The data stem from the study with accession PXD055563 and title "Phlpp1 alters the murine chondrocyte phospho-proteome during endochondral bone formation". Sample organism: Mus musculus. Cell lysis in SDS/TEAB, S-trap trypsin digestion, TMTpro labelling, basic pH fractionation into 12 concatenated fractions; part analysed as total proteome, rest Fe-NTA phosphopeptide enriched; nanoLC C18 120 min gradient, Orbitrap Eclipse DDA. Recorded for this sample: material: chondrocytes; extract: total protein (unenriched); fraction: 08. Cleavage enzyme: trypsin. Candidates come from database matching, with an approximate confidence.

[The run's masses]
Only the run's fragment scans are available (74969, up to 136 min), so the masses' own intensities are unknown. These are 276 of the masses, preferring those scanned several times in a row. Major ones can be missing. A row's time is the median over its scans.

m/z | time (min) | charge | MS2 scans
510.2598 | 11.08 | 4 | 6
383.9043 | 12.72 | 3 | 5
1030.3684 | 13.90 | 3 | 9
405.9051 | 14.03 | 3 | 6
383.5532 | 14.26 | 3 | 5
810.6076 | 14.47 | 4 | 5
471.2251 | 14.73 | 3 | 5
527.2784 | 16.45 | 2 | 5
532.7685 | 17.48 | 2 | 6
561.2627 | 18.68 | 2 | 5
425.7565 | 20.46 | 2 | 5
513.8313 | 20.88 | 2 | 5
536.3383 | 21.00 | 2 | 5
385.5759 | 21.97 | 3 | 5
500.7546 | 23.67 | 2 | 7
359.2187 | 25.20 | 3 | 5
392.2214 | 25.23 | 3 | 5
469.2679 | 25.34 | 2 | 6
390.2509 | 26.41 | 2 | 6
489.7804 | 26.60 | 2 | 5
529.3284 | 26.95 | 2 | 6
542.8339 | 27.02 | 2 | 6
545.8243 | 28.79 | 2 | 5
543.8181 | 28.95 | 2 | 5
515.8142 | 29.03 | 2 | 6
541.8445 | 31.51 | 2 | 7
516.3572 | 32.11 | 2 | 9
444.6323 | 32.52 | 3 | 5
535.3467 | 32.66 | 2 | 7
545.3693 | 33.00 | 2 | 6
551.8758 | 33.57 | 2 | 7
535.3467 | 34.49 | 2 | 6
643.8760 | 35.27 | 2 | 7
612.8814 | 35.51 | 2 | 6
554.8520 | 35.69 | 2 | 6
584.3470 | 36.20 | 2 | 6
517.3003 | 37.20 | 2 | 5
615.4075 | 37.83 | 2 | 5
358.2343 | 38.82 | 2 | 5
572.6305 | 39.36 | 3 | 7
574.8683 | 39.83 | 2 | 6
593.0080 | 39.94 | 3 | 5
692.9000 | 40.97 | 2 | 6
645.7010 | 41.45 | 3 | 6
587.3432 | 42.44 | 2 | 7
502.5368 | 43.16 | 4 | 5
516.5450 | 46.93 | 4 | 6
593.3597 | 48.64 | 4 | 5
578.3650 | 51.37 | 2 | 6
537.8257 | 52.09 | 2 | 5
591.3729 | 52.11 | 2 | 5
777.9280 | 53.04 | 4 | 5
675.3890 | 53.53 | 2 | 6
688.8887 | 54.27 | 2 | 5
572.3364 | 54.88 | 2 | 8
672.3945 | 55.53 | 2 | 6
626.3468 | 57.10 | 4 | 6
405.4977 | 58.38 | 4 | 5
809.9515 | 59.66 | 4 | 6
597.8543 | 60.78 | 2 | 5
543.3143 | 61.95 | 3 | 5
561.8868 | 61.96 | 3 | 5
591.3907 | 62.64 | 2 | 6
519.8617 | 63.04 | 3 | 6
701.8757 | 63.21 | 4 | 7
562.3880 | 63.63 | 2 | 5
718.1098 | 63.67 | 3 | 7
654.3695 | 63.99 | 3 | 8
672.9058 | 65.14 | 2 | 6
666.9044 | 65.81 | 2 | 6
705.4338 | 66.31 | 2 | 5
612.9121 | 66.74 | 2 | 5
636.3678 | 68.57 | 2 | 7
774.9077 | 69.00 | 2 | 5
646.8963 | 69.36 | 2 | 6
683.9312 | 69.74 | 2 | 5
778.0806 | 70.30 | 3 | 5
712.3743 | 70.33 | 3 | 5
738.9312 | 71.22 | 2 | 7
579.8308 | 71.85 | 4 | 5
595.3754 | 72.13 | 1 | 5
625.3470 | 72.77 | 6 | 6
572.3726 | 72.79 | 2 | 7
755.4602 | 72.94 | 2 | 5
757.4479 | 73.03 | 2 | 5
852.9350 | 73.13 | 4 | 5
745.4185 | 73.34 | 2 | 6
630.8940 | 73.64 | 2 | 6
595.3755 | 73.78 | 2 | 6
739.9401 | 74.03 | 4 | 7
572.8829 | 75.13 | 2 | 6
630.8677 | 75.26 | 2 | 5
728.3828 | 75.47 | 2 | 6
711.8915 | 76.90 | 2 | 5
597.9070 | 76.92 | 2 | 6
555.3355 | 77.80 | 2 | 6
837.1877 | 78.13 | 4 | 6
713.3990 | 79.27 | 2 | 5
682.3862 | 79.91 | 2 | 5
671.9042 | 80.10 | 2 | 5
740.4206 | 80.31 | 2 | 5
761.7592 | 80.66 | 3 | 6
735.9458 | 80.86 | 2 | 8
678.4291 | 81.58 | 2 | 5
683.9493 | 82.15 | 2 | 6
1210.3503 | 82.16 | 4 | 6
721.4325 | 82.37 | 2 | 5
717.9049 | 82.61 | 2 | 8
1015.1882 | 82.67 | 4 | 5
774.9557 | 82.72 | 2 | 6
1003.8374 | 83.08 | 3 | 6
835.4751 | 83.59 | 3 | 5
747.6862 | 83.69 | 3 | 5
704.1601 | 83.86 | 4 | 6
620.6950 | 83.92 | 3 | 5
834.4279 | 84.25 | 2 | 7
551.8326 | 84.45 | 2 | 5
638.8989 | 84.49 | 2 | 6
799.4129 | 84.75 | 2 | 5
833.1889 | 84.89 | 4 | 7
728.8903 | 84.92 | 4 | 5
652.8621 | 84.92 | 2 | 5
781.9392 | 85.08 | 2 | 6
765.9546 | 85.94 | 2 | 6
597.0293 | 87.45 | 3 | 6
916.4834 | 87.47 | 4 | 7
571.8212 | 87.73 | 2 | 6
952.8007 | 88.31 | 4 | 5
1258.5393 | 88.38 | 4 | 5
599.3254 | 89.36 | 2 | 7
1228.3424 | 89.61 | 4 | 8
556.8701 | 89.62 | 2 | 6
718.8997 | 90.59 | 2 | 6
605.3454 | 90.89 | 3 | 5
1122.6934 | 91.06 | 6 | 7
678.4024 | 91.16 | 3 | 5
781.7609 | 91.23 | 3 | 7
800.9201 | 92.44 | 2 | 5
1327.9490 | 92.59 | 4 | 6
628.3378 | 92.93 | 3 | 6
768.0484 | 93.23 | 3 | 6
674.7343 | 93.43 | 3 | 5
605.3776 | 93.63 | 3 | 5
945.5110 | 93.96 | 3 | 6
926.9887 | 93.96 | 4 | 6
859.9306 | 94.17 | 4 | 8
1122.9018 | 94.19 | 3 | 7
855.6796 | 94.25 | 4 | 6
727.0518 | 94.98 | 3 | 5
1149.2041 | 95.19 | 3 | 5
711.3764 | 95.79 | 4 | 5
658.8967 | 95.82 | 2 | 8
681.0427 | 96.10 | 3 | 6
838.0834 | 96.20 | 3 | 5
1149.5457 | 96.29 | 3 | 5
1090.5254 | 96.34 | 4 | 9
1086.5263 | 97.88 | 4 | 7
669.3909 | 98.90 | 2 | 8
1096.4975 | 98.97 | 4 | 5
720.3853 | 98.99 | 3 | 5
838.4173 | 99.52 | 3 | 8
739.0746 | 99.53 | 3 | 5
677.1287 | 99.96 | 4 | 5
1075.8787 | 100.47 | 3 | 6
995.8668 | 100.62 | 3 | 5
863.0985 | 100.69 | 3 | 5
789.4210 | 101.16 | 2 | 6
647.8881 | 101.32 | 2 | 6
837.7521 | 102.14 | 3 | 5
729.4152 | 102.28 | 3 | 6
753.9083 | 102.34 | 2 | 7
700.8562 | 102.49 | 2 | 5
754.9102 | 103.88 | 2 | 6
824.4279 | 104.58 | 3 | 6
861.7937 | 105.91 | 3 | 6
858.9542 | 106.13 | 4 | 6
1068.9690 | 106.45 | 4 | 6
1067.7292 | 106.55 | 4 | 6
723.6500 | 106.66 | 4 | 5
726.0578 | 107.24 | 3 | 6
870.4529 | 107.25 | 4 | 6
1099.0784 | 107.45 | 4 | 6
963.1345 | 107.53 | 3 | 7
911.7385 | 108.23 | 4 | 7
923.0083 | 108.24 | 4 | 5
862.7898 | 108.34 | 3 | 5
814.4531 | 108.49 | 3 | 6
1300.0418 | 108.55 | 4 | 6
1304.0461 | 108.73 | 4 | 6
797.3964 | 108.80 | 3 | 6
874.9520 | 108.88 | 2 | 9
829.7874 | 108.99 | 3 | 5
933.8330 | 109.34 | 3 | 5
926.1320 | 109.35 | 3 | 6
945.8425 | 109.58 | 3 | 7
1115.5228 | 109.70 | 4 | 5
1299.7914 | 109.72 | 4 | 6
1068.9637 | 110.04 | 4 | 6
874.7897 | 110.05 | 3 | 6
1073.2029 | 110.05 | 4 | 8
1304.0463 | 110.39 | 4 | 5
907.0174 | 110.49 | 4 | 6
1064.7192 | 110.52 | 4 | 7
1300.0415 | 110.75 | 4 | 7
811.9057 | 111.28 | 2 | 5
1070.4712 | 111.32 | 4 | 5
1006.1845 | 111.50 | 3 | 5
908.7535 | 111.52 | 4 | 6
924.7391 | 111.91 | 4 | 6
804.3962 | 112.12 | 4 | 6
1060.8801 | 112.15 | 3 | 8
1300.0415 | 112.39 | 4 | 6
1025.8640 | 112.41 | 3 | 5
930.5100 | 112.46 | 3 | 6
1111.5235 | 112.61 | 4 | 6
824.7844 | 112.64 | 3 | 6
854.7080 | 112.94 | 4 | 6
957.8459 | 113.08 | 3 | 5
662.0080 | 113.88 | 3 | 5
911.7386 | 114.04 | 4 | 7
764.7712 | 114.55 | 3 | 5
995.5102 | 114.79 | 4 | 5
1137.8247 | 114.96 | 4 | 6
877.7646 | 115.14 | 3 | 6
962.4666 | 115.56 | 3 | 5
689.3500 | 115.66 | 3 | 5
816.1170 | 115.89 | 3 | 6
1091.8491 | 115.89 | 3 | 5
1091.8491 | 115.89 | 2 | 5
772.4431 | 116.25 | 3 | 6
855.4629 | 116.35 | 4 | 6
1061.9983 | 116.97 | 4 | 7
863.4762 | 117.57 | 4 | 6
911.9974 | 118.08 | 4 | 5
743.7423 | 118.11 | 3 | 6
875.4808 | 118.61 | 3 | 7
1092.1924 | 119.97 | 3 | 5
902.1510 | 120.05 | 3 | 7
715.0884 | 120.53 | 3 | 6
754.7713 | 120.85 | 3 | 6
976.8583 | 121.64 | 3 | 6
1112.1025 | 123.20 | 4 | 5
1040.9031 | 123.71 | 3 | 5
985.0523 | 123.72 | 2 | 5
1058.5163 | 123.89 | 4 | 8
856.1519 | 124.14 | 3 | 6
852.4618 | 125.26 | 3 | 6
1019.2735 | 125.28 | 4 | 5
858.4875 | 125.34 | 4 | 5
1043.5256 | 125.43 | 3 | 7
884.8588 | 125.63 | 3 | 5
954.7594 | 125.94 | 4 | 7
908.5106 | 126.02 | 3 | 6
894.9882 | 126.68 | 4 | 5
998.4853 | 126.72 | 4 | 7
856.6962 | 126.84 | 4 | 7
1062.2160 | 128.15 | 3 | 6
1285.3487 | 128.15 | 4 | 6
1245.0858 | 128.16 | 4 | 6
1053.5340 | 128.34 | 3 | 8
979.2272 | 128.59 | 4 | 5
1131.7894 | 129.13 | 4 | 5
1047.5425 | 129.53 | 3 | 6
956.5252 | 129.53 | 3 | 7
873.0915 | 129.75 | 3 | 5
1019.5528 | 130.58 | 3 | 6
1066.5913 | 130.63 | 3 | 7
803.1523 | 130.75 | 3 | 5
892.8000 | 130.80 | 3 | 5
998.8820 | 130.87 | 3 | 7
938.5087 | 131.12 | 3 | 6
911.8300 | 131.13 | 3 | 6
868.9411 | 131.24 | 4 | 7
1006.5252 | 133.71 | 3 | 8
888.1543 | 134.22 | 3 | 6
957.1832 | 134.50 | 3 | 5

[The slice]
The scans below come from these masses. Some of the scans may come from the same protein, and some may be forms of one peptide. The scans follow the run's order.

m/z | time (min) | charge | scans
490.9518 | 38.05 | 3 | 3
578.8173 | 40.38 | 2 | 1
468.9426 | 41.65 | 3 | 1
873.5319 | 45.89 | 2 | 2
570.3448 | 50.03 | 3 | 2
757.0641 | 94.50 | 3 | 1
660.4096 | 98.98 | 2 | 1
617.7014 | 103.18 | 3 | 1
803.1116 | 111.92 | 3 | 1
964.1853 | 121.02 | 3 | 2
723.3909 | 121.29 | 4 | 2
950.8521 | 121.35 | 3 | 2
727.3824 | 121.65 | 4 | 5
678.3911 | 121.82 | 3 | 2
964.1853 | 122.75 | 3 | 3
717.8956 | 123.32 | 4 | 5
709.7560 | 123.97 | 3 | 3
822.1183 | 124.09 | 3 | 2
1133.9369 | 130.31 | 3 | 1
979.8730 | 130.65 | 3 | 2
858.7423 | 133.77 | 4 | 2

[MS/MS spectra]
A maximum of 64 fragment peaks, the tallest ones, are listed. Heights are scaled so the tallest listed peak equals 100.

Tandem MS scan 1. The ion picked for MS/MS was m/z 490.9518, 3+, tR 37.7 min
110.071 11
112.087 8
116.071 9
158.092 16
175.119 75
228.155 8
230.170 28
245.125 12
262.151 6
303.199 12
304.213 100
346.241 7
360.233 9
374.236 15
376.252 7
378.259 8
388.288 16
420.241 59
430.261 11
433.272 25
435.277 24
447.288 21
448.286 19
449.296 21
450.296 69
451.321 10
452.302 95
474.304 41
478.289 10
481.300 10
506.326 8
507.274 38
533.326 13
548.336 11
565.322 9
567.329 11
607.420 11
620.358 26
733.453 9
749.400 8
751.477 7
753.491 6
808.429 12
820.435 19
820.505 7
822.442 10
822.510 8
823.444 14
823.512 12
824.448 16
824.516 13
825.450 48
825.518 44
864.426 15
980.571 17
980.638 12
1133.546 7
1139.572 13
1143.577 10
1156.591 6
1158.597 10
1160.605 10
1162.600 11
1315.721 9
Peptide call: [TMTpro]-DISEN[Deamidated]K[TMTpro]R [90%]; alternatively [TMTpro]-SDLEDK[TMTpro]R [5%]
Protein: Heat shock cognate 71 kDa protein (Hspa8, P63017)
Annotated peaks, taking the likeliest candidate: 112.087 immonium R-17, 158.092 y1-17, 175.119 y1, 304.213 y2^2, 420.241 b1, 533.326 b2, 607.420 y2, 620.358 b3, 749.400 b4, 864.426 b5

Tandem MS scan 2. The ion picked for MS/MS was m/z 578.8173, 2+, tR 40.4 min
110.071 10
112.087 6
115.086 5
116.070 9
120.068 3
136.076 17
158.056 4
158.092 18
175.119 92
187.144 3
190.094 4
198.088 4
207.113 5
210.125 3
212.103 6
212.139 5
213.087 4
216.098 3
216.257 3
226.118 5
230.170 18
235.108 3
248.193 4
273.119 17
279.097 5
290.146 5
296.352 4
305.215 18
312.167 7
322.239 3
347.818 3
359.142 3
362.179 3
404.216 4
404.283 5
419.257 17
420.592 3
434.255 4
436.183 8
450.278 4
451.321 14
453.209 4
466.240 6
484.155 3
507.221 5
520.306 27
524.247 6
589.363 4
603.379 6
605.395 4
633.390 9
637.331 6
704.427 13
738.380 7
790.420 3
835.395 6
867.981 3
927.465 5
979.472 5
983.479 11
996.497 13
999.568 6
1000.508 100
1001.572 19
Peptide call: [TMTpro]-NTIAYDR [99%]
Protein: Histone RNA hairpin-binding protein (Slbp, P97440)
Annotated peaks: 112.087 immonium R-17, 136.076 immonium Y, 158.092 y1-17, 175.119 y1, 207.113 internal AY-28, 235.108 internal AY, 273.119 y2-17, 279.097 internal YD, 290.146 y2, 305.215 whole tag, 419.257 b1, 436.183 y3-17, 453.209 y3, 507.221 y4-17, 520.306 b2, 524.247 y4, 605.395 a3, 633.390 b3, 637.331 y5, 704.427 b4, 738.380 y6

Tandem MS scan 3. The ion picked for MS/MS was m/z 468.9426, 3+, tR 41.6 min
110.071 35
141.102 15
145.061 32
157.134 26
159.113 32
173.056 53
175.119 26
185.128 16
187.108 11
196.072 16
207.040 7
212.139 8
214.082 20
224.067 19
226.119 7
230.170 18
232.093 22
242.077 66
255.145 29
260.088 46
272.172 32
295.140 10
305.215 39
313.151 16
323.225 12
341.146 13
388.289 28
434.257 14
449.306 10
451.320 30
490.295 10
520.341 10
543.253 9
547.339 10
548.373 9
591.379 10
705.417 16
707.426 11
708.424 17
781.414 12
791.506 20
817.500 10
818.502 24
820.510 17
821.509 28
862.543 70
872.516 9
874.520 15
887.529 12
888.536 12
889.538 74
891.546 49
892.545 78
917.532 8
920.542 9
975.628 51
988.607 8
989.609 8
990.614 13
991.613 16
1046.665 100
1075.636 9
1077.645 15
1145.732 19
Peptide call: DGSVAIASK[TMTpro]PR [99%]
Protein: Succinyl-CoA:3-ketoacid coenzyme A transferase 1, mitochondrial (Oxct1, Q9D0K2)
Annotated peaks: 145.061 a2, 173.056 b2, 175.119 y1, 232.093 a3, 242.077 b3-18, 255.145 y2-17, 260.088 b3, 272.172 y2, 305.215 whole tag, 341.146 b4-18, 591.379 internal ASK[TMTpro], 791.506 y4, 862.543 y5, 975.628 y6, 1046.665 y7, 1145.732 y8

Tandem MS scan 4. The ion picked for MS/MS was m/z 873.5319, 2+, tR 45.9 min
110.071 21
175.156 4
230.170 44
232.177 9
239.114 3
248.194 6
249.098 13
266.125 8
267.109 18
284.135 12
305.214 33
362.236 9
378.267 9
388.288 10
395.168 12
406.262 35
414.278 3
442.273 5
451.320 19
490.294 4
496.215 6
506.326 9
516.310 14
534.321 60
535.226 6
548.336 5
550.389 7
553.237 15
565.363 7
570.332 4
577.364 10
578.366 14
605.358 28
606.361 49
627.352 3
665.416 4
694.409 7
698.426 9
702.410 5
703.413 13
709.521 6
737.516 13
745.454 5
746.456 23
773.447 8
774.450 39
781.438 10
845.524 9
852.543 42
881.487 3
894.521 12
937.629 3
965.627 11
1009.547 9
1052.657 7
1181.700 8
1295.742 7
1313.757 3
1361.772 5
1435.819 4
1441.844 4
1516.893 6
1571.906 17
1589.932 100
Peptide call: [TMTpro]-K[TMTpro]DISENK[TMTpro] [99%]
Protein: Heat shock cognate 71 kDa protein (Hspa8, P63017)
Annotated peaks: 305.214 whole tag, 451.320 y1, 548.336 y2-17, 565.363 y2, 694.409 y3, 709.521 a1, 737.516 b1, 781.438 y4, 852.543 b2, 894.521 y5, 937.629 a3, 965.627 b3, 1009.547 y6, 1052.657 b4, 1181.700 b5, 1295.742 b6

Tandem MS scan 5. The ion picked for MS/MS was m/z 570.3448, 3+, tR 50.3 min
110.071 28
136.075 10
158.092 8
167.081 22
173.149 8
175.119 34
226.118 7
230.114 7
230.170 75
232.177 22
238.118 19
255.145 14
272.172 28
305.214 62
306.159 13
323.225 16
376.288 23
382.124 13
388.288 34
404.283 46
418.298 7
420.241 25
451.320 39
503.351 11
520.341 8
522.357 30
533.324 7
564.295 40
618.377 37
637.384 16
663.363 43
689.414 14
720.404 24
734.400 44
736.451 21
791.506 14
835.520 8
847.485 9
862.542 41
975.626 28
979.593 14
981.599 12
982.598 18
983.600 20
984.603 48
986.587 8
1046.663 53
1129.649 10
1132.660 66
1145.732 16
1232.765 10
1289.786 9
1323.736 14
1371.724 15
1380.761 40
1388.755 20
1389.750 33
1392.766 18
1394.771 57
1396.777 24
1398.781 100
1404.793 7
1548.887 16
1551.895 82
Relative to scan 3, the neutral mass is about 304.21 Da heavier. Shared peaks include scan 3's y1, y2, y4, y5, y6, y7 and y8. Moved by the same mass: that scan's b3 to 564.295.
Peptide call: [TMTpro]-DGSVAIASK[TMTpro]PR [99%]
Protein: Succinyl-CoA:3-ketoacid coenzyme A transferase 1, mitochondrial (Oxct1, Q9D0K2)
Annotated peaks: 158.092 y1-17, 175.119 y1, 255.145 y2-17, 272.172 y2, 305.214 whole tag, 420.241 b1, 564.295 b3, 663.363 b4, 734.400 b5, 791.506 y4, 847.485 b6, 862.542 y5, 975.626 y6, 1046.663 y7, 1145.732 y8, 1232.765 y9, 1289.786 y10

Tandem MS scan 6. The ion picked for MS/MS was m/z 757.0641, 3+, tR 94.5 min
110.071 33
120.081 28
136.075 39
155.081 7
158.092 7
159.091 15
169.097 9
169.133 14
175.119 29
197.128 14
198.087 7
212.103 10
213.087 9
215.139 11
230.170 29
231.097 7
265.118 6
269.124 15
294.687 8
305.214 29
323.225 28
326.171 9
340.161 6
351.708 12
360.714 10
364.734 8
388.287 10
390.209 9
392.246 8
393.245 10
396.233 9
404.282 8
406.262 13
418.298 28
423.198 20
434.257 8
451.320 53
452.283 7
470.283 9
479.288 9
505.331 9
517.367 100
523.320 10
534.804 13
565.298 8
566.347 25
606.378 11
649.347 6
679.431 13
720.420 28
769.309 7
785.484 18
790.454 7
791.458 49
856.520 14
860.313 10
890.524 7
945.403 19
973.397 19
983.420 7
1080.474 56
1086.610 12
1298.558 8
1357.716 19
Peptide call: [TMTpro]-TVTNAVVTVPAYFN[Ammonia-loss]DSQR [45%]; alternatively [TMTpro]-TVTNAVVTVPAYFNDSQ[Ammonia-loss]R [25%]; alternatively another sequence or form [30%]
Protein: Heat shock cognate 71 kDa protein (Hspa8, P63017), if the peptide is right
Annotated peaks, taking the likeliest candidate: 120.081 immonium F, 136.075 immonium Y, 158.092 y1-17, 175.119 y1, 305.214 whole tag, 390.209 y3, 406.262 b1, 505.331 b2, 606.378 b3, 720.420 b4, 791.458 b5, 890.524 b6, 983.420 y8, 1080.474 y9

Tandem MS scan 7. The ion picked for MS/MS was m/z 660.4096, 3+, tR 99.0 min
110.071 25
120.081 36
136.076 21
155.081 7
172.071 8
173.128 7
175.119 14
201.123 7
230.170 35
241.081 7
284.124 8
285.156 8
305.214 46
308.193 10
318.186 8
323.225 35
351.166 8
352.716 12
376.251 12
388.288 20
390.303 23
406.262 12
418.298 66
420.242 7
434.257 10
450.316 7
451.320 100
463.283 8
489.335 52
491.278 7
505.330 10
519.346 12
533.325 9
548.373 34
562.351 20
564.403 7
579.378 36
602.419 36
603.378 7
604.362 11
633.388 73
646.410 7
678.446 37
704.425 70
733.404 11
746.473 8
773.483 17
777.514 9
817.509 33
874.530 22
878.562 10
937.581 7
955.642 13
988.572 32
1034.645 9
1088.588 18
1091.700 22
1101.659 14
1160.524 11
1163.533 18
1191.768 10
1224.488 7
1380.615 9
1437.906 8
Peptide call: [TMTpro]-LSQALGNITVVQK[TMTpro] [99%]
Protein: ATP-dependent (S)-NAD(P)H-hydrate dehydratase (Naxd, Q9CZ42)
Annotated peaks: 172.071 internal GN, 173.128 internal TV-28, 201.123 internal TV, 285.156 internal LGN, 305.214 whole tag, 390.303 a1, 418.298 b1, 451.320 y1, 505.330 b2, 562.351 y2-17, 579.378 y2, 633.388 b3, 678.446 y3, 704.425 b4, 777.514 y4, 817.509 b5, 874.530 b6, 878.562 y5, 988.572 b7, 1101.659 b8

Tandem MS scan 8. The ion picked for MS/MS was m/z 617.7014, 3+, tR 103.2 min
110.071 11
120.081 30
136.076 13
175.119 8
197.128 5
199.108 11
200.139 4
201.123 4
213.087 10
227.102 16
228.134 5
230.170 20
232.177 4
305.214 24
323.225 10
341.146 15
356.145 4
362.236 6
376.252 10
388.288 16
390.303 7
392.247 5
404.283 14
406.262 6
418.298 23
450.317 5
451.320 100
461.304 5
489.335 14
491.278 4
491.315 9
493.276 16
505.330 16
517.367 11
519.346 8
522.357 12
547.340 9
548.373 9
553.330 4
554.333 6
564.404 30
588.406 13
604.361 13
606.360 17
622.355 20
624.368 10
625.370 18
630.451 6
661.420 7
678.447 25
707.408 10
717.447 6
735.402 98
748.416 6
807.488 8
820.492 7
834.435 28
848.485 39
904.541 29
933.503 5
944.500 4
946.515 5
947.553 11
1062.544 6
Peptide call: [TMTpro]-GMLEIVPENIK[TMTpro] [99%]
Protein: Nuclear receptor corepressor 1 (Ncor1, Q60974)
Annotated peaks: 197.128 internal VP, 199.108 internal PE-28, 200.139 internal NI-28, 227.102 internal PE, 228.134 internal NI, 305.214 whole tag, 341.146 internal PEN, 362.236 b1, 451.320 y1, 493.276 b2, 564.404 y2, 606.360 b3, 661.420 y3-17, 678.447 y3, 707.408 a4, 735.402 b4, 807.488 y4, 820.492 a5, 848.485 b5, 904.541 y5, 947.553 b6
Probably co-isolated: [TMTpro]-VSMPDVELNLK[TMTpro], charge 3, m/z 618.36; its peaks: 491.315 b2, 622.355 b3, 834.435 b5, 933.503 b6, 1062.544 b7

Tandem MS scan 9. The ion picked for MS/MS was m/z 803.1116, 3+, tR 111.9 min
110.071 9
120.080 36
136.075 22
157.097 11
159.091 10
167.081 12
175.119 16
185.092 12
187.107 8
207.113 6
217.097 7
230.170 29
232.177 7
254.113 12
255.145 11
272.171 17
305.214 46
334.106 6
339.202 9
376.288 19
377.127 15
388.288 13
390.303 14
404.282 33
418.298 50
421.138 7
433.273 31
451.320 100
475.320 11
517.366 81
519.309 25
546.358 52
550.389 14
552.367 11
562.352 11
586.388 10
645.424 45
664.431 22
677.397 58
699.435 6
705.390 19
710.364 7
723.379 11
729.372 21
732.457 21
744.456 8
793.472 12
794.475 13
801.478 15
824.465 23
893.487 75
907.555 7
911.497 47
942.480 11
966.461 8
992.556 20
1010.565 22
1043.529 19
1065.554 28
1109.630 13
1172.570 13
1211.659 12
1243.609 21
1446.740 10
Peptide call: [TMTpro]-LVC[Carbamidomethyl]FSVVSPSSFENVK[TMTpro] [99%]
Protein: Cell division control protein 42 homolog (Cdc42, P60766)
Annotated peaks: 120.080 immonium F, 157.097 internal SP-28, 167.081 internal SP-18, 185.092 internal SP, 187.107 internal SV, 305.214 whole tag, 390.303 a1, 418.298 b1, 451.320 y1, 517.366 b2, 550.389 y2, 664.431 y3, 677.397 b3, 793.472 y4, 824.465 b4, 893.487 b5-18, 911.497 b5, 992.556 b6-18, 1010.565 b6, 1109.630 b7, 1211.659 y8

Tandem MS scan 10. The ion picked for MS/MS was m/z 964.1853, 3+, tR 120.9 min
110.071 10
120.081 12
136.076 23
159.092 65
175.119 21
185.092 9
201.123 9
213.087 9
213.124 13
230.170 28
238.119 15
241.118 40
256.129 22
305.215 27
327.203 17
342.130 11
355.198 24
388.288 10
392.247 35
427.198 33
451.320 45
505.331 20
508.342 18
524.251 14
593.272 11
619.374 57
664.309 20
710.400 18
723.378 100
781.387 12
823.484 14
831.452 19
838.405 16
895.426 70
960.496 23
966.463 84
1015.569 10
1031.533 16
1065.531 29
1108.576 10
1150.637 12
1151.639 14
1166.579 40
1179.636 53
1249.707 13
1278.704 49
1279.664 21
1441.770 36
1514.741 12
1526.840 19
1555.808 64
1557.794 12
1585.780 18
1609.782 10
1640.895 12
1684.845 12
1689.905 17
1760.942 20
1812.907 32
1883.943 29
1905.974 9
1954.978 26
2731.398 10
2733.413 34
Peptide call: no reliable match

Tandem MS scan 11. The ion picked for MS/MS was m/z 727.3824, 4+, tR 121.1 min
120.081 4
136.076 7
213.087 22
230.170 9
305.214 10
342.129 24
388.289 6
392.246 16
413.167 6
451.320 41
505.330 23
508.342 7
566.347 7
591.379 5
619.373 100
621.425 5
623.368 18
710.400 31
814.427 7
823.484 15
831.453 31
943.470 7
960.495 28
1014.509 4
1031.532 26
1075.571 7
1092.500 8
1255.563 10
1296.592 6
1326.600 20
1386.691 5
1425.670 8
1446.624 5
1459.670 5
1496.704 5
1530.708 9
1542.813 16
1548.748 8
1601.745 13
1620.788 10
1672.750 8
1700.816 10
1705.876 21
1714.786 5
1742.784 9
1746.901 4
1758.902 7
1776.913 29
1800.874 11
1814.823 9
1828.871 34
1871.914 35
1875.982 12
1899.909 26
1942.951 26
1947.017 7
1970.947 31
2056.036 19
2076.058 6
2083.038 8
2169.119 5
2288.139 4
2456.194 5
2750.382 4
Peptide call: unidentified

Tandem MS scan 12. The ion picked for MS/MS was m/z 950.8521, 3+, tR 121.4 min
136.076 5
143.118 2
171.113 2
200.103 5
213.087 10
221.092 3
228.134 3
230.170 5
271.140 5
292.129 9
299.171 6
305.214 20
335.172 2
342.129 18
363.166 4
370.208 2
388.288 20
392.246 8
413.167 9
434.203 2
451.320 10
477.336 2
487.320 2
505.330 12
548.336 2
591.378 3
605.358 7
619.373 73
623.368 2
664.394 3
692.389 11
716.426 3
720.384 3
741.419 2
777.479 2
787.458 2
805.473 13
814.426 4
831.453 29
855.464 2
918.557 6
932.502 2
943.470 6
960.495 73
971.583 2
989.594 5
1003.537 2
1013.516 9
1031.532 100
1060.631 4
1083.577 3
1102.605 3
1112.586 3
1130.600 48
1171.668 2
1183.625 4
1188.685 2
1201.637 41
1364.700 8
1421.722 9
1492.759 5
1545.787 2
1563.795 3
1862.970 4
Peptide call: [TMTpro]-SINPDEAVAYGAAVQAAILSGD[Dehydrated]K[TMTpro] [65%]; alternatively [TMTpro]-SINPDEAVAYGAAVQAAILS[Dehydrated]GDK[TMTpro] [25%]
Protein: Heat shock cognate 71 kDa protein (Hspa8, P63017)
Annotated peaks, taking the likeliest candidate: 136.076 immonium Y, 143.118 internal AV-28, 171.113 internal AV, 200.103 internal QA, 213.087 internal PD, 221.092 internal YG, 228.134 internal IN, 271.140 internal QAA, 292.129 internal AYG, 299.171 internal AVQ, 305.214 whole tag, 342.129 internal PDE, 363.166 internal AYGA, 370.208 internal AAVQ, 392.246 b1, 413.167 internal PDEA, 451.320 y1, 477.336 a2, 487.320 b2-18, 505.330 b2, 548.336 y2, 591.378 a3, 605.358 y3, 619.373 b3, 692.389 y4, 716.426 b4, 787.458 y5-18, 805.473 y5, 814.426 b5-17, 831.453 b5, 918.557 y6, 932.502 a6, 943.470 b6-17, 960.495 b6, 971.583 y7-18, 989.594 y7, 1003.537 a7, 1013.516 b7-18, 1031.532 b7, 1060.631 y8, 1102.605 a8, 1112.586 b8-18, 1130.600 b8, 1171.668 y9-17, 1183.625 b9-18, 1188.685 y9, 1201.637 b9, 1364.700 b10, 1421.722 b11, 1492.759 b12, 1545.787 b13-18, 1563.795 b13

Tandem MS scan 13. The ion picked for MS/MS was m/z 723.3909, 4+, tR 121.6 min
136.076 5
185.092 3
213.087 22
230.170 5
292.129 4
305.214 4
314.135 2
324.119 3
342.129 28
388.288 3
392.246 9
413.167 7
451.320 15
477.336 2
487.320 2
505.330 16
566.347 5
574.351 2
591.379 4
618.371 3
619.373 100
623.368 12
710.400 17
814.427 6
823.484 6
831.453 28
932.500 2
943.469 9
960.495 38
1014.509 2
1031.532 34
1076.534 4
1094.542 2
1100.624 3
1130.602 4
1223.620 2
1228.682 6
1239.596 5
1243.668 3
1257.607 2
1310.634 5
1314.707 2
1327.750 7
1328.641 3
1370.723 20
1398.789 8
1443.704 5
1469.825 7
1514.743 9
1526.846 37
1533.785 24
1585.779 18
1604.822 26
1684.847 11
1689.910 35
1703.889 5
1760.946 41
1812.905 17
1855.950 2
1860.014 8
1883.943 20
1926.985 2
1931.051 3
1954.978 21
Peptide call: unknown

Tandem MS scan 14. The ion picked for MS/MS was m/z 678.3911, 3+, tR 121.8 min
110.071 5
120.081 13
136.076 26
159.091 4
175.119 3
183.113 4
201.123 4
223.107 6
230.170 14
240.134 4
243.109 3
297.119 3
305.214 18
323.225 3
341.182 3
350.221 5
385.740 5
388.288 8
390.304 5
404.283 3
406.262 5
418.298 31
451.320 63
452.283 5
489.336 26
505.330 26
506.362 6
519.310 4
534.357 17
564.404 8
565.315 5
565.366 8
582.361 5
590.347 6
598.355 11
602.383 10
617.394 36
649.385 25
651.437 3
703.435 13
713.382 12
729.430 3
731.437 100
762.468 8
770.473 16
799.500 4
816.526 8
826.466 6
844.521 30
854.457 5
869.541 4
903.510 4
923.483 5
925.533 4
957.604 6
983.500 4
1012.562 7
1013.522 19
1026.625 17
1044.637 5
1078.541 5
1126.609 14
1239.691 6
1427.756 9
Peptide call: [TMTpro]-LAQNILSYLDM[Oxidation]K[TMTpro] [99%]
Protein: BAG family molecular chaperone regulator 5 (Bag5, Q8CI32)
Annotated peaks: 136.076 immonium Y, 183.113 internal LS-18, 201.123 internal LS, 243.109 internal QN, 305.214 whole tag, 390.304 a1, 418.298 b1, 451.320 y1, 489.336 b2, 534.357 y2-64, 598.355 y2, 617.394 b3, 649.385 y3-64, 713.382 y3, 731.437 b4, 762.468 y4-64, 816.526 a5, 826.466 y4, 844.521 b5, 925.533 y5-64, 957.604 b6, 1012.562 y6-64, 1026.625 b7-18, 1044.637 b7

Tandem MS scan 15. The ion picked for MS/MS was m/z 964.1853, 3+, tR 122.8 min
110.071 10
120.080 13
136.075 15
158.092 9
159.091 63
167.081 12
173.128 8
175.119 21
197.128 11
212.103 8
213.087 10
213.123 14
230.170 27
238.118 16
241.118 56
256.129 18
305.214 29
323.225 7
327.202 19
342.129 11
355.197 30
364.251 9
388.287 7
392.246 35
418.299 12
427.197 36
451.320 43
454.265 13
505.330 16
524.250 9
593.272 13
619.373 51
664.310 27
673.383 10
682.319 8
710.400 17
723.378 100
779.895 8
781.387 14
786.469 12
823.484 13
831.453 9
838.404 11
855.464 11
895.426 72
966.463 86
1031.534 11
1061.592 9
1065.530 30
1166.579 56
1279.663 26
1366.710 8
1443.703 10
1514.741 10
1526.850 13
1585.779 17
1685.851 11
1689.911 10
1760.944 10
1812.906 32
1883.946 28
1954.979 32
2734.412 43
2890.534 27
Peptide call: no confident match

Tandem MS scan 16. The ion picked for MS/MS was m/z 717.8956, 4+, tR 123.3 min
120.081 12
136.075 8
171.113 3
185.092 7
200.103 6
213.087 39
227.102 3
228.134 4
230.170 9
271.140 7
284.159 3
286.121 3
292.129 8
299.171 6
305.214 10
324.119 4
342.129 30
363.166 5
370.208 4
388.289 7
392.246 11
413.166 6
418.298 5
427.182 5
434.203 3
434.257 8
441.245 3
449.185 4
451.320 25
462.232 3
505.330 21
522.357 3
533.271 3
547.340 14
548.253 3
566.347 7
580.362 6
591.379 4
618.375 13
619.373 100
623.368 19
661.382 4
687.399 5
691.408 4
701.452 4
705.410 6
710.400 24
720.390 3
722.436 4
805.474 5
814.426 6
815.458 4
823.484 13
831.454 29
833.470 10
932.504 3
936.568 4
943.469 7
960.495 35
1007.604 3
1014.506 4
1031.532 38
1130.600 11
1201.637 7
Peptide call: [TMTpro]-SINPDEAVAYGAAVQAAILSGDK[TMTpro] [99%]
Protein: Heat shock cognate 71 kDa protein (Hspa8, P63017)
Annotated peaks: 136.075 immonium Y, 171.113 internal AV, 185.092 internal PD-28, 200.103 internal QA, 213.087 internal PD, 228.134 internal IN, 271.140 internal QAA, 292.129 internal AYG, 299.171 internal AVQ, 305.214 whole tag, 324.119 internal PDE-18, 342.129 internal PDE, 363.166 internal AYGA, 370.208 internal AAVQ, 392.246 b1, 413.166 internal PDEA, 451.320 y1, 505.330 b2, 566.347 y2, 591.379 a3, 619.373 b3, 623.368 y3, 710.400 y4, 805.474 y5-18, 814.426 b5-17, 823.484 y5, 831.454 b5, 932.504 a6, 936.568 y6, 943.469 b6-17, 960.495 b6, 1007.604 y7, 1014.506 b7-17, 1031.532 b7, 1130.600 b8, 1201.637 b9

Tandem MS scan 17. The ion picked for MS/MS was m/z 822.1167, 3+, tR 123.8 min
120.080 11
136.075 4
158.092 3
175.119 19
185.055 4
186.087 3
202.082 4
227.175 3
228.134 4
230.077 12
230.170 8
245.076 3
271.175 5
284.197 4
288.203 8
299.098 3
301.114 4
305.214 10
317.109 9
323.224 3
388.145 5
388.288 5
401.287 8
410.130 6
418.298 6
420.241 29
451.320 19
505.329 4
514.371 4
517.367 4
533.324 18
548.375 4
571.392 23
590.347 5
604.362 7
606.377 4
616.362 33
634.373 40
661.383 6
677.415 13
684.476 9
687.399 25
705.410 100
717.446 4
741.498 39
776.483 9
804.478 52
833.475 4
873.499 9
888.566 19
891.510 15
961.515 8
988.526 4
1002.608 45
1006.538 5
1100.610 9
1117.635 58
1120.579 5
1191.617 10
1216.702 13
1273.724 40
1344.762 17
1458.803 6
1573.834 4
Peptide call: [TMTpro]-DLTAVSN[Deamidated]NAGVDNFGLGLLLR [98%]
Protein: Succinyl-CoA:3-ketoacid coenzyme A transferase 1, mitochondrial (Oxct1, Q9D0K2)
Annotated peaks: 120.080 immonium F, 158.092 y1-17, 175.119 y1, 186.087 internal NA, 202.082 internal N[Deamidated]N-28, 227.175 internal LL, 228.134 internal AGV, 230.077 internal N[Deamidated]N, 271.175 y2-17, 284.197 internal LGL, 288.203 y2, 299.098 internal SN[Deamidated]N-18, 301.114 internal N[Deamidated]NA, 305.214 whole tag, 317.109 internal SN[Deamidated]N, 388.145 internal SN[Deamidated]NA, 401.287 y3, 420.241 b1, 505.329 a2, 514.371 y4, 533.324 b2, 571.392 y5, 606.377 a3, 616.362 b3-18, 634.373 b3, 677.415 a4, 684.476 y6, 687.399 b4-18, 705.410 b4, 741.498 y7, 776.483 a5, 804.478 b5, 873.499 b6-18, 888.566 y8, 891.510 b6, 988.526 b7-18, 1002.608 y9, 1006.538 b7, 1100.610 y10-17, 1117.635 y10, 1120.579 b8, 1191.617 b9, 1216.702 y11, 1273.724 y12, 1344.762 y13, 1458.803 y14, 1573.834 y15

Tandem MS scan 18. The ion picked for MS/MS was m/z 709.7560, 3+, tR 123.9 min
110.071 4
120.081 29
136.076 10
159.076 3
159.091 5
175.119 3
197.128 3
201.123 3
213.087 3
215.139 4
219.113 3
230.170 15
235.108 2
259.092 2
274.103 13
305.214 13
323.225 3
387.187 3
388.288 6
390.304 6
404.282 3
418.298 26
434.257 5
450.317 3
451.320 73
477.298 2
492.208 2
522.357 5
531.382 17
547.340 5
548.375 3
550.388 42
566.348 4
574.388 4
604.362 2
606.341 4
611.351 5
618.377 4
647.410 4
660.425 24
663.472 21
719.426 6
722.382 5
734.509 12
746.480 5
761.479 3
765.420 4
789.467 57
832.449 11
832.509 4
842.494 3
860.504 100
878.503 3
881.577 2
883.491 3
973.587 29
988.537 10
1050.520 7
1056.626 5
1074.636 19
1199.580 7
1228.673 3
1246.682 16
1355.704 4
Peptide call: [TMTpro]-ILEEAITGDFALVK[TMTpro] [99%]
Protein: Succinyl-CoA:3-ketoacid coenzyme A transferase 1, mitochondrial (Oxct1, Q9D0K2)
Annotated peaks: 120.081 immonium F, 159.076 internal TG, 197.128 internal IT-18, 215.139 internal IT, 219.113 internal FA, 259.092 internal EE, 274.103 internal TGD, 305.214 whole tag, 387.187 internal ITGD, 390.304 a1, 418.298 b1, 451.320 y1, 531.382 b2, 550.388 y2, 660.425 b3, 663.472 y3, 734.509 y4, 789.467 b4, 832.509 a5, 842.494 b5-18, 860.504 b5, 881.577 y5, 973.587 b6, 1056.626 b7-18, 1074.636 b7, 1228.673 b9-18, 1246.682 b9

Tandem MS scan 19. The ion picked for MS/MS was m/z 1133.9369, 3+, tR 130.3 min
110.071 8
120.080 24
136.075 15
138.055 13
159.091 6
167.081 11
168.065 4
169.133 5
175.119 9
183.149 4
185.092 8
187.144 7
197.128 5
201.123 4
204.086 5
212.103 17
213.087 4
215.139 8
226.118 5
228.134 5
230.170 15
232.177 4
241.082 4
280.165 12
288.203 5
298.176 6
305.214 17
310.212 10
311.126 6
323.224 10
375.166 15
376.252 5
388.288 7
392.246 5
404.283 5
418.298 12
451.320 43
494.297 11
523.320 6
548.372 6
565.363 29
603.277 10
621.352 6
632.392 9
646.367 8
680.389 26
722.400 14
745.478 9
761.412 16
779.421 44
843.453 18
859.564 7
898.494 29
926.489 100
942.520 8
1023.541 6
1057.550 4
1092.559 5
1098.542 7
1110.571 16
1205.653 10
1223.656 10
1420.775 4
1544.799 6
Peptide call: [TMTpro]-SQTTGFPSLITIFSAPNYLDVYN[Deamidated]NK[TMTpro] [95%]
Protein: Protein phosphatase 3 catalytic subunit alpha (Ppp3ca, P63328) (or a close relative)
Annotated peaks: 120.080 immonium F, 136.075 immonium Y, 167.081 internal PS-18, 185.092 internal PS, 187.144 internal IT-28, 197.128 internal IT-18, 201.123 internal SL, 212.103 internal PN, 215.139 internal IT, 280.165 internal PSL-18, 298.176 internal PSL, 305.214 whole tag, 375.166 internal PNY, 392.246 b1, 451.320 y1, 565.363 y2, 603.277 internal PNYLD, 621.352 b3, 680.389 y3, 722.400 b4, 761.412 b5-18, 779.421 b5, 843.453 y4, 898.494 a6, 926.489 b6, 942.520 y5, 1023.541 b7, 1057.550 y6, 1092.559 b8-18, 1110.571 b8, 1205.653 b9-18, 1223.656 b9, 1420.775 b11-17, 1544.799 y10

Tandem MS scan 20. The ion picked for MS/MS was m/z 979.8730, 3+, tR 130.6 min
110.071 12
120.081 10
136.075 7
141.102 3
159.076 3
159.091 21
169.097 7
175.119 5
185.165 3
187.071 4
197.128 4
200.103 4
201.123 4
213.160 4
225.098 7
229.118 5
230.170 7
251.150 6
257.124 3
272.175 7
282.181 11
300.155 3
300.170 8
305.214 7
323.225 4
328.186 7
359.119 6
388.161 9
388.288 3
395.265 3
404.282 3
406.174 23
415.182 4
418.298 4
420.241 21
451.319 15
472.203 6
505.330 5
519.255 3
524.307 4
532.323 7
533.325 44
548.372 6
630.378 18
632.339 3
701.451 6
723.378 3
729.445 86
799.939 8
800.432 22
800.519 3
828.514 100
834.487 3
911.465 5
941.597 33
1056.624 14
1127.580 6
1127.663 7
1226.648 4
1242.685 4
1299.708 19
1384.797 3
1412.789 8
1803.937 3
Peptide call: [TMTpro]-DIPVVIDADGLWLVAQQPALIHSY [99%]
Protein: ATP-dependent (S)-NAD(P)H-hydrate dehydratase (Naxd, Q9CZ42)
Annotated peaks: 110.071 immonium H, 136.075 immonium Y, 141.102 internal PA-28, 159.076 internal DA-28, 159.091 immonium W, 169.097 internal PA, 185.165 internal VI-28, 187.071 internal DA, 197.128 internal PV, 200.103 internal AQ, 201.123 internal ID-28, 213.160 internal VI, 225.098 internal HS, 229.118 internal ID, 251.150 internal IH, 257.124 internal QQ, 272.175 internal LW-28, 282.181 internal PAL, 300.155 internal IDA, 300.170 internal LW, 305.214 whole tag, 328.186 internal VID, 359.119 internal DADG, 388.161 y3-18, 395.265 internal PALI, 406.174 y3, 415.182 internal IDAD, 420.241 b1, 505.330 a2, 519.255 y4, 524.307 internal PVVID, 532.323 internal PALIH, 533.325 b2, 630.378 b3, 632.339 y5, 701.451 a4, 729.445 b4, 800.432 y7, 800.519 a5, 828.514 b5, 911.465 y8-17, 941.597 b6, 1056.624 b7, 1127.580 y10, 1127.663 b8, 1226.648 y11, 1242.685 b9, 1299.708 b10, 1384.797 a11, 1412.789 b11

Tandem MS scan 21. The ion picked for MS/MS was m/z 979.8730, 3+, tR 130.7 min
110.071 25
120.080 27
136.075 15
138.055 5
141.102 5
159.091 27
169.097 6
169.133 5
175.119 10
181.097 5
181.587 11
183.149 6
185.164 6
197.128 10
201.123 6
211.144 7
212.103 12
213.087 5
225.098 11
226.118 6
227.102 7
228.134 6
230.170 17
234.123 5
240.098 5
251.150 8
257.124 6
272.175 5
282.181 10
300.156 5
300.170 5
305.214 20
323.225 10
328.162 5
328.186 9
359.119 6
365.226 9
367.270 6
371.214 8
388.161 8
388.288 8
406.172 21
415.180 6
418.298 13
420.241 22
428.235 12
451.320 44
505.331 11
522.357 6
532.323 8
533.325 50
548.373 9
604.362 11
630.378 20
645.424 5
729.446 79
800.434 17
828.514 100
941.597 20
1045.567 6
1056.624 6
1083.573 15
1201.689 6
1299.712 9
Same precursor as scan 20 and at about the same time. Shared peaks include that scan's b3, b4, b5, b6, b7, b10, y3 and y7.
Peptide call: [TMTpro]-DIPVVIDADGLWLVAQQPALIHSY [90%]
Protein: ATP-dependent (S)-NAD(P)H-hydrate dehydratase (Naxd, Q9CZ42)
Annotated peaks: 110.071 immonium H, 136.075 immonium Y, 141.102 internal PA-28, 159.091 immonium W, 169.097 internal PA, 169.133 internal PV-28, 183.149 internal IP-28, 197.128 internal PV, 211.144 internal IP, 225.098 internal HS, 226.118 internal QP, 251.150 internal IH, 257.124 internal QQ, 272.175 internal LW-28, 282.181 internal PAL, 300.156 internal IDA, 300.170 internal LW, 305.214 whole tag, 328.162 internal AQQ, 328.186 internal VID, 359.119 internal DADG, 388.161 y3-18, 406.172 y3, 415.180 internal IDAD, 420.241 b1, 505.331 a2, 532.323 internal PALIH, 533.325 b2, 630.378 b3, 729.446 b4, 800.434 y7, 828.514 b5, 941.597 b6, 1056.624 b7, 1299.712 b10

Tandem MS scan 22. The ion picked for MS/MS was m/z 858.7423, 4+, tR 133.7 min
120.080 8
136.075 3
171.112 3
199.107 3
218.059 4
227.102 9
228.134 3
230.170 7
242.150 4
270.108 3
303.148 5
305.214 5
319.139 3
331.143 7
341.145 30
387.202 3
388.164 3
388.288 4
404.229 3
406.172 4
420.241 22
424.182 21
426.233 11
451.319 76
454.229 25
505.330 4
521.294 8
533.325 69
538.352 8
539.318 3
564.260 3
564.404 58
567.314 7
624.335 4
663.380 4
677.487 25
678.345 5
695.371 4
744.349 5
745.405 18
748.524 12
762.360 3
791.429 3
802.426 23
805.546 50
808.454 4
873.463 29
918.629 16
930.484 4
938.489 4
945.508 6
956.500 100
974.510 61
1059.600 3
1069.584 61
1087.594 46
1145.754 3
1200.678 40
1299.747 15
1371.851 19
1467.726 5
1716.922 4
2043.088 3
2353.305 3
Peptide call: [TMTpro]-DIPN[Deamidated]GATLLVGGFGLC[Carbamidomethyl]GIPENLIGALLK[TMTpro] [98%]
Protein: Succinyl-CoA:3-ketoacid coenzyme A transferase 1, mitochondrial (Oxct1, Q9D0K2)
Annotated peaks: 120.080 immonium F, 171.112 internal GL, 199.107 internal PE-28, 218.059 internal C[Carbamidomethyl]G, 227.102 internal PE, 228.134 internal NL, 242.150 internal IGA, 270.108 internal PN[Deamidated]G, 305.214 whole tag, 319.139 internal GGFG, 331.143 internal GLC[Carbamidomethyl], 341.145 internal PEN, 388.164 internal GLC[Carbamidomethyl]G, 420.241 b1, 451.319 y1, 454.229 internal IPEN, 505.330 a2, 533.325 b2, 564.404 y2, 567.314 internal PENLI, 624.335 internal PENLIG, 677.487 y3, 745.405 b4, 748.524 y4, 802.426 b5, 805.546 y5, 873.463 b6, 918.629 y6, 956.500 b7-18, 974.510 b7, 1059.600 a8, 1069.584 b8-18, 1087.594 b8, 1145.754 y8, 1200.678 b9, 1299.747 b10, 1371.851 y10, 2043.088 b18-18

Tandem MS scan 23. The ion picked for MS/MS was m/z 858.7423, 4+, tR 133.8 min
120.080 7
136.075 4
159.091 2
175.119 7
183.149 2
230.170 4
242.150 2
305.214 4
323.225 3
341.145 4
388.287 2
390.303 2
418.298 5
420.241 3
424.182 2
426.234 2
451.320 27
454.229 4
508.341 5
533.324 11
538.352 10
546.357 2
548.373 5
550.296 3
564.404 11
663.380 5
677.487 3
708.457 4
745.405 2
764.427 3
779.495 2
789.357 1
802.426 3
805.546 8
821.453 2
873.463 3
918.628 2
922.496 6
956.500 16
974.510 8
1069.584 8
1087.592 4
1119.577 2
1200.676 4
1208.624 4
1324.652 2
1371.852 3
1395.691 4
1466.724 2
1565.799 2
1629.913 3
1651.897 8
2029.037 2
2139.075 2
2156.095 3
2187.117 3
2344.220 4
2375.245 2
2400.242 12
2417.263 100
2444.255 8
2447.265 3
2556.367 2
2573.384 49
Same precursor as scan 22 and at about the same time. The peaks in common include that scan's b8, b9, y1, y2, y3, y5, y6 and y10.
Peptide call: [TMTpro]-DIPN[Deamidated]GATLLVGGFGLC[Carbamidomethyl]GIPENLIGALLK[TMTpro] [95%]
Protein: Succinyl-CoA:3-ketoacid coenzyme A transferase 1, mitochondrial (Oxct1, Q9D0K2)
Annotated peaks: 120.080 immonium F, 242.150 internal IGA, 305.214 whole tag, 341.145 internal PEN, 420.241 b1, 451.320 y1, 454.229 internal IPEN, 533.324 b2, 564.404 y2, 677.487 y3, 745.405 b4, 802.426 b5, 805.546 y5, 873.463 b6, 918.628 y6, 956.500 b7-18, 974.510 b7, 1069.584 b8-18, 1087.592 b8, 1200.676 b9, 1371.852 y10

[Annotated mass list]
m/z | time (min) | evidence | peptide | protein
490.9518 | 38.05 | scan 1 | [TMTpro]-DISEN[Deamidated]K[TMTpro]R | Hspa8
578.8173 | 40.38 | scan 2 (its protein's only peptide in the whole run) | [TMTpro]-NTIAYDR | Slbp (rests on one peptide)
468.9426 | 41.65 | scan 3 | DGSVAIASK[TMTpro]PR | Oxct1
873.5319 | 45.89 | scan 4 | [TMTpro]-K[TMTpro]DISENK[TMTpro] | Hspa8
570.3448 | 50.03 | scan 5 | [TMTpro]-DGSVAIASK[TMTpro]PR | Oxct1
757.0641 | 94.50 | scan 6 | [TMTpro]-TVTNAVVTVPAYFN[Ammonia-loss]DSQR (only a guess) | Hspa8, if the peptide is right
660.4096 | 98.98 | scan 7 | [TMTpro]-LSQALGNITVVQK[TMTpro] | Naxd
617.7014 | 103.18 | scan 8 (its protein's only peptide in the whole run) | [TMTpro]-GMLEIVPENIK[TMTpro] | Ncor1 (rests on one peptide)
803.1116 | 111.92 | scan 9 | [TMTpro]-LVC[Carbamidomethyl]FSVVSPSSFENVK[TMTpro] | Cdc42
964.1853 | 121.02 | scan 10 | unknown | -
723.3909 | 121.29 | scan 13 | unknown | -
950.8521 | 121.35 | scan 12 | [TMTpro]-SINPDEAVAYGAAVQAAILSGD[Dehydrated]K[TMTpro] (site uncertain) | Hspa8
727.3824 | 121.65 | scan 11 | unknown | -
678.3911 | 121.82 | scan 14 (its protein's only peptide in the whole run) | [TMTpro]-LAQNILSYLDM[Oxidation]K[TMTpro] | Bag5 (rests on one peptide)
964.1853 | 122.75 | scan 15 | unknown | -
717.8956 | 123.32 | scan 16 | [TMTpro]-SINPDEAVAYGAAVQAAILSGDK[TMTpro] | Hspa8
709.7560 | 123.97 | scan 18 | [TMTpro]-ILEEAITGDFALVK[TMTpro] | Oxct1
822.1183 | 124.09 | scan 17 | [TMTpro]-DLTAVSN[Deamidated]NAGVDNFGLGLLLR | Oxct1
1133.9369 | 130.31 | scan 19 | [TMTpro]-SQTTGFPSLITIFSAPNYLDVYN[Deamidated]NK[TMTpro] | Ppp3ca (or a close relative)
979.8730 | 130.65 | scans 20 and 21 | [TMTpro]-DIPVVIDADGLWLVAQQPALIHSY | Naxd
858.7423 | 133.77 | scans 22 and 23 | [TMTpro]-DIPN[Deamidated]GATLLVGGFGLC[Carbamidomethyl]GIPENLIGALLK[TMTpro] | Oxct1

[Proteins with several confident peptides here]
- Scans 1, 4, 12 and 16: 3 peptides of Heat shock cognate 71 kDa protein (Hspa8, P63017). These scans cover residues 251-258 and 362-384 of its 646 residues. Scan 6 may belong here too.
- Scans 3, 5, 17, 18, 22 and 23: 4 peptides of Succinyl-CoA:3-ketoacid coenzyme A transferase 1, mitochondrial (Oxct1, Q9D0K2). These scans cover residues 52-79, 84-104, 177-187 and 198-211 of its 520 residues.
- Scans 7, 20 and 21: 2 peptides of ATP-dependent (S)-NAD(P)H-hydrate dehydratase (Naxd, Q9CZ42). These scans cover residues 171-194 and 230-242 of its 343 residues.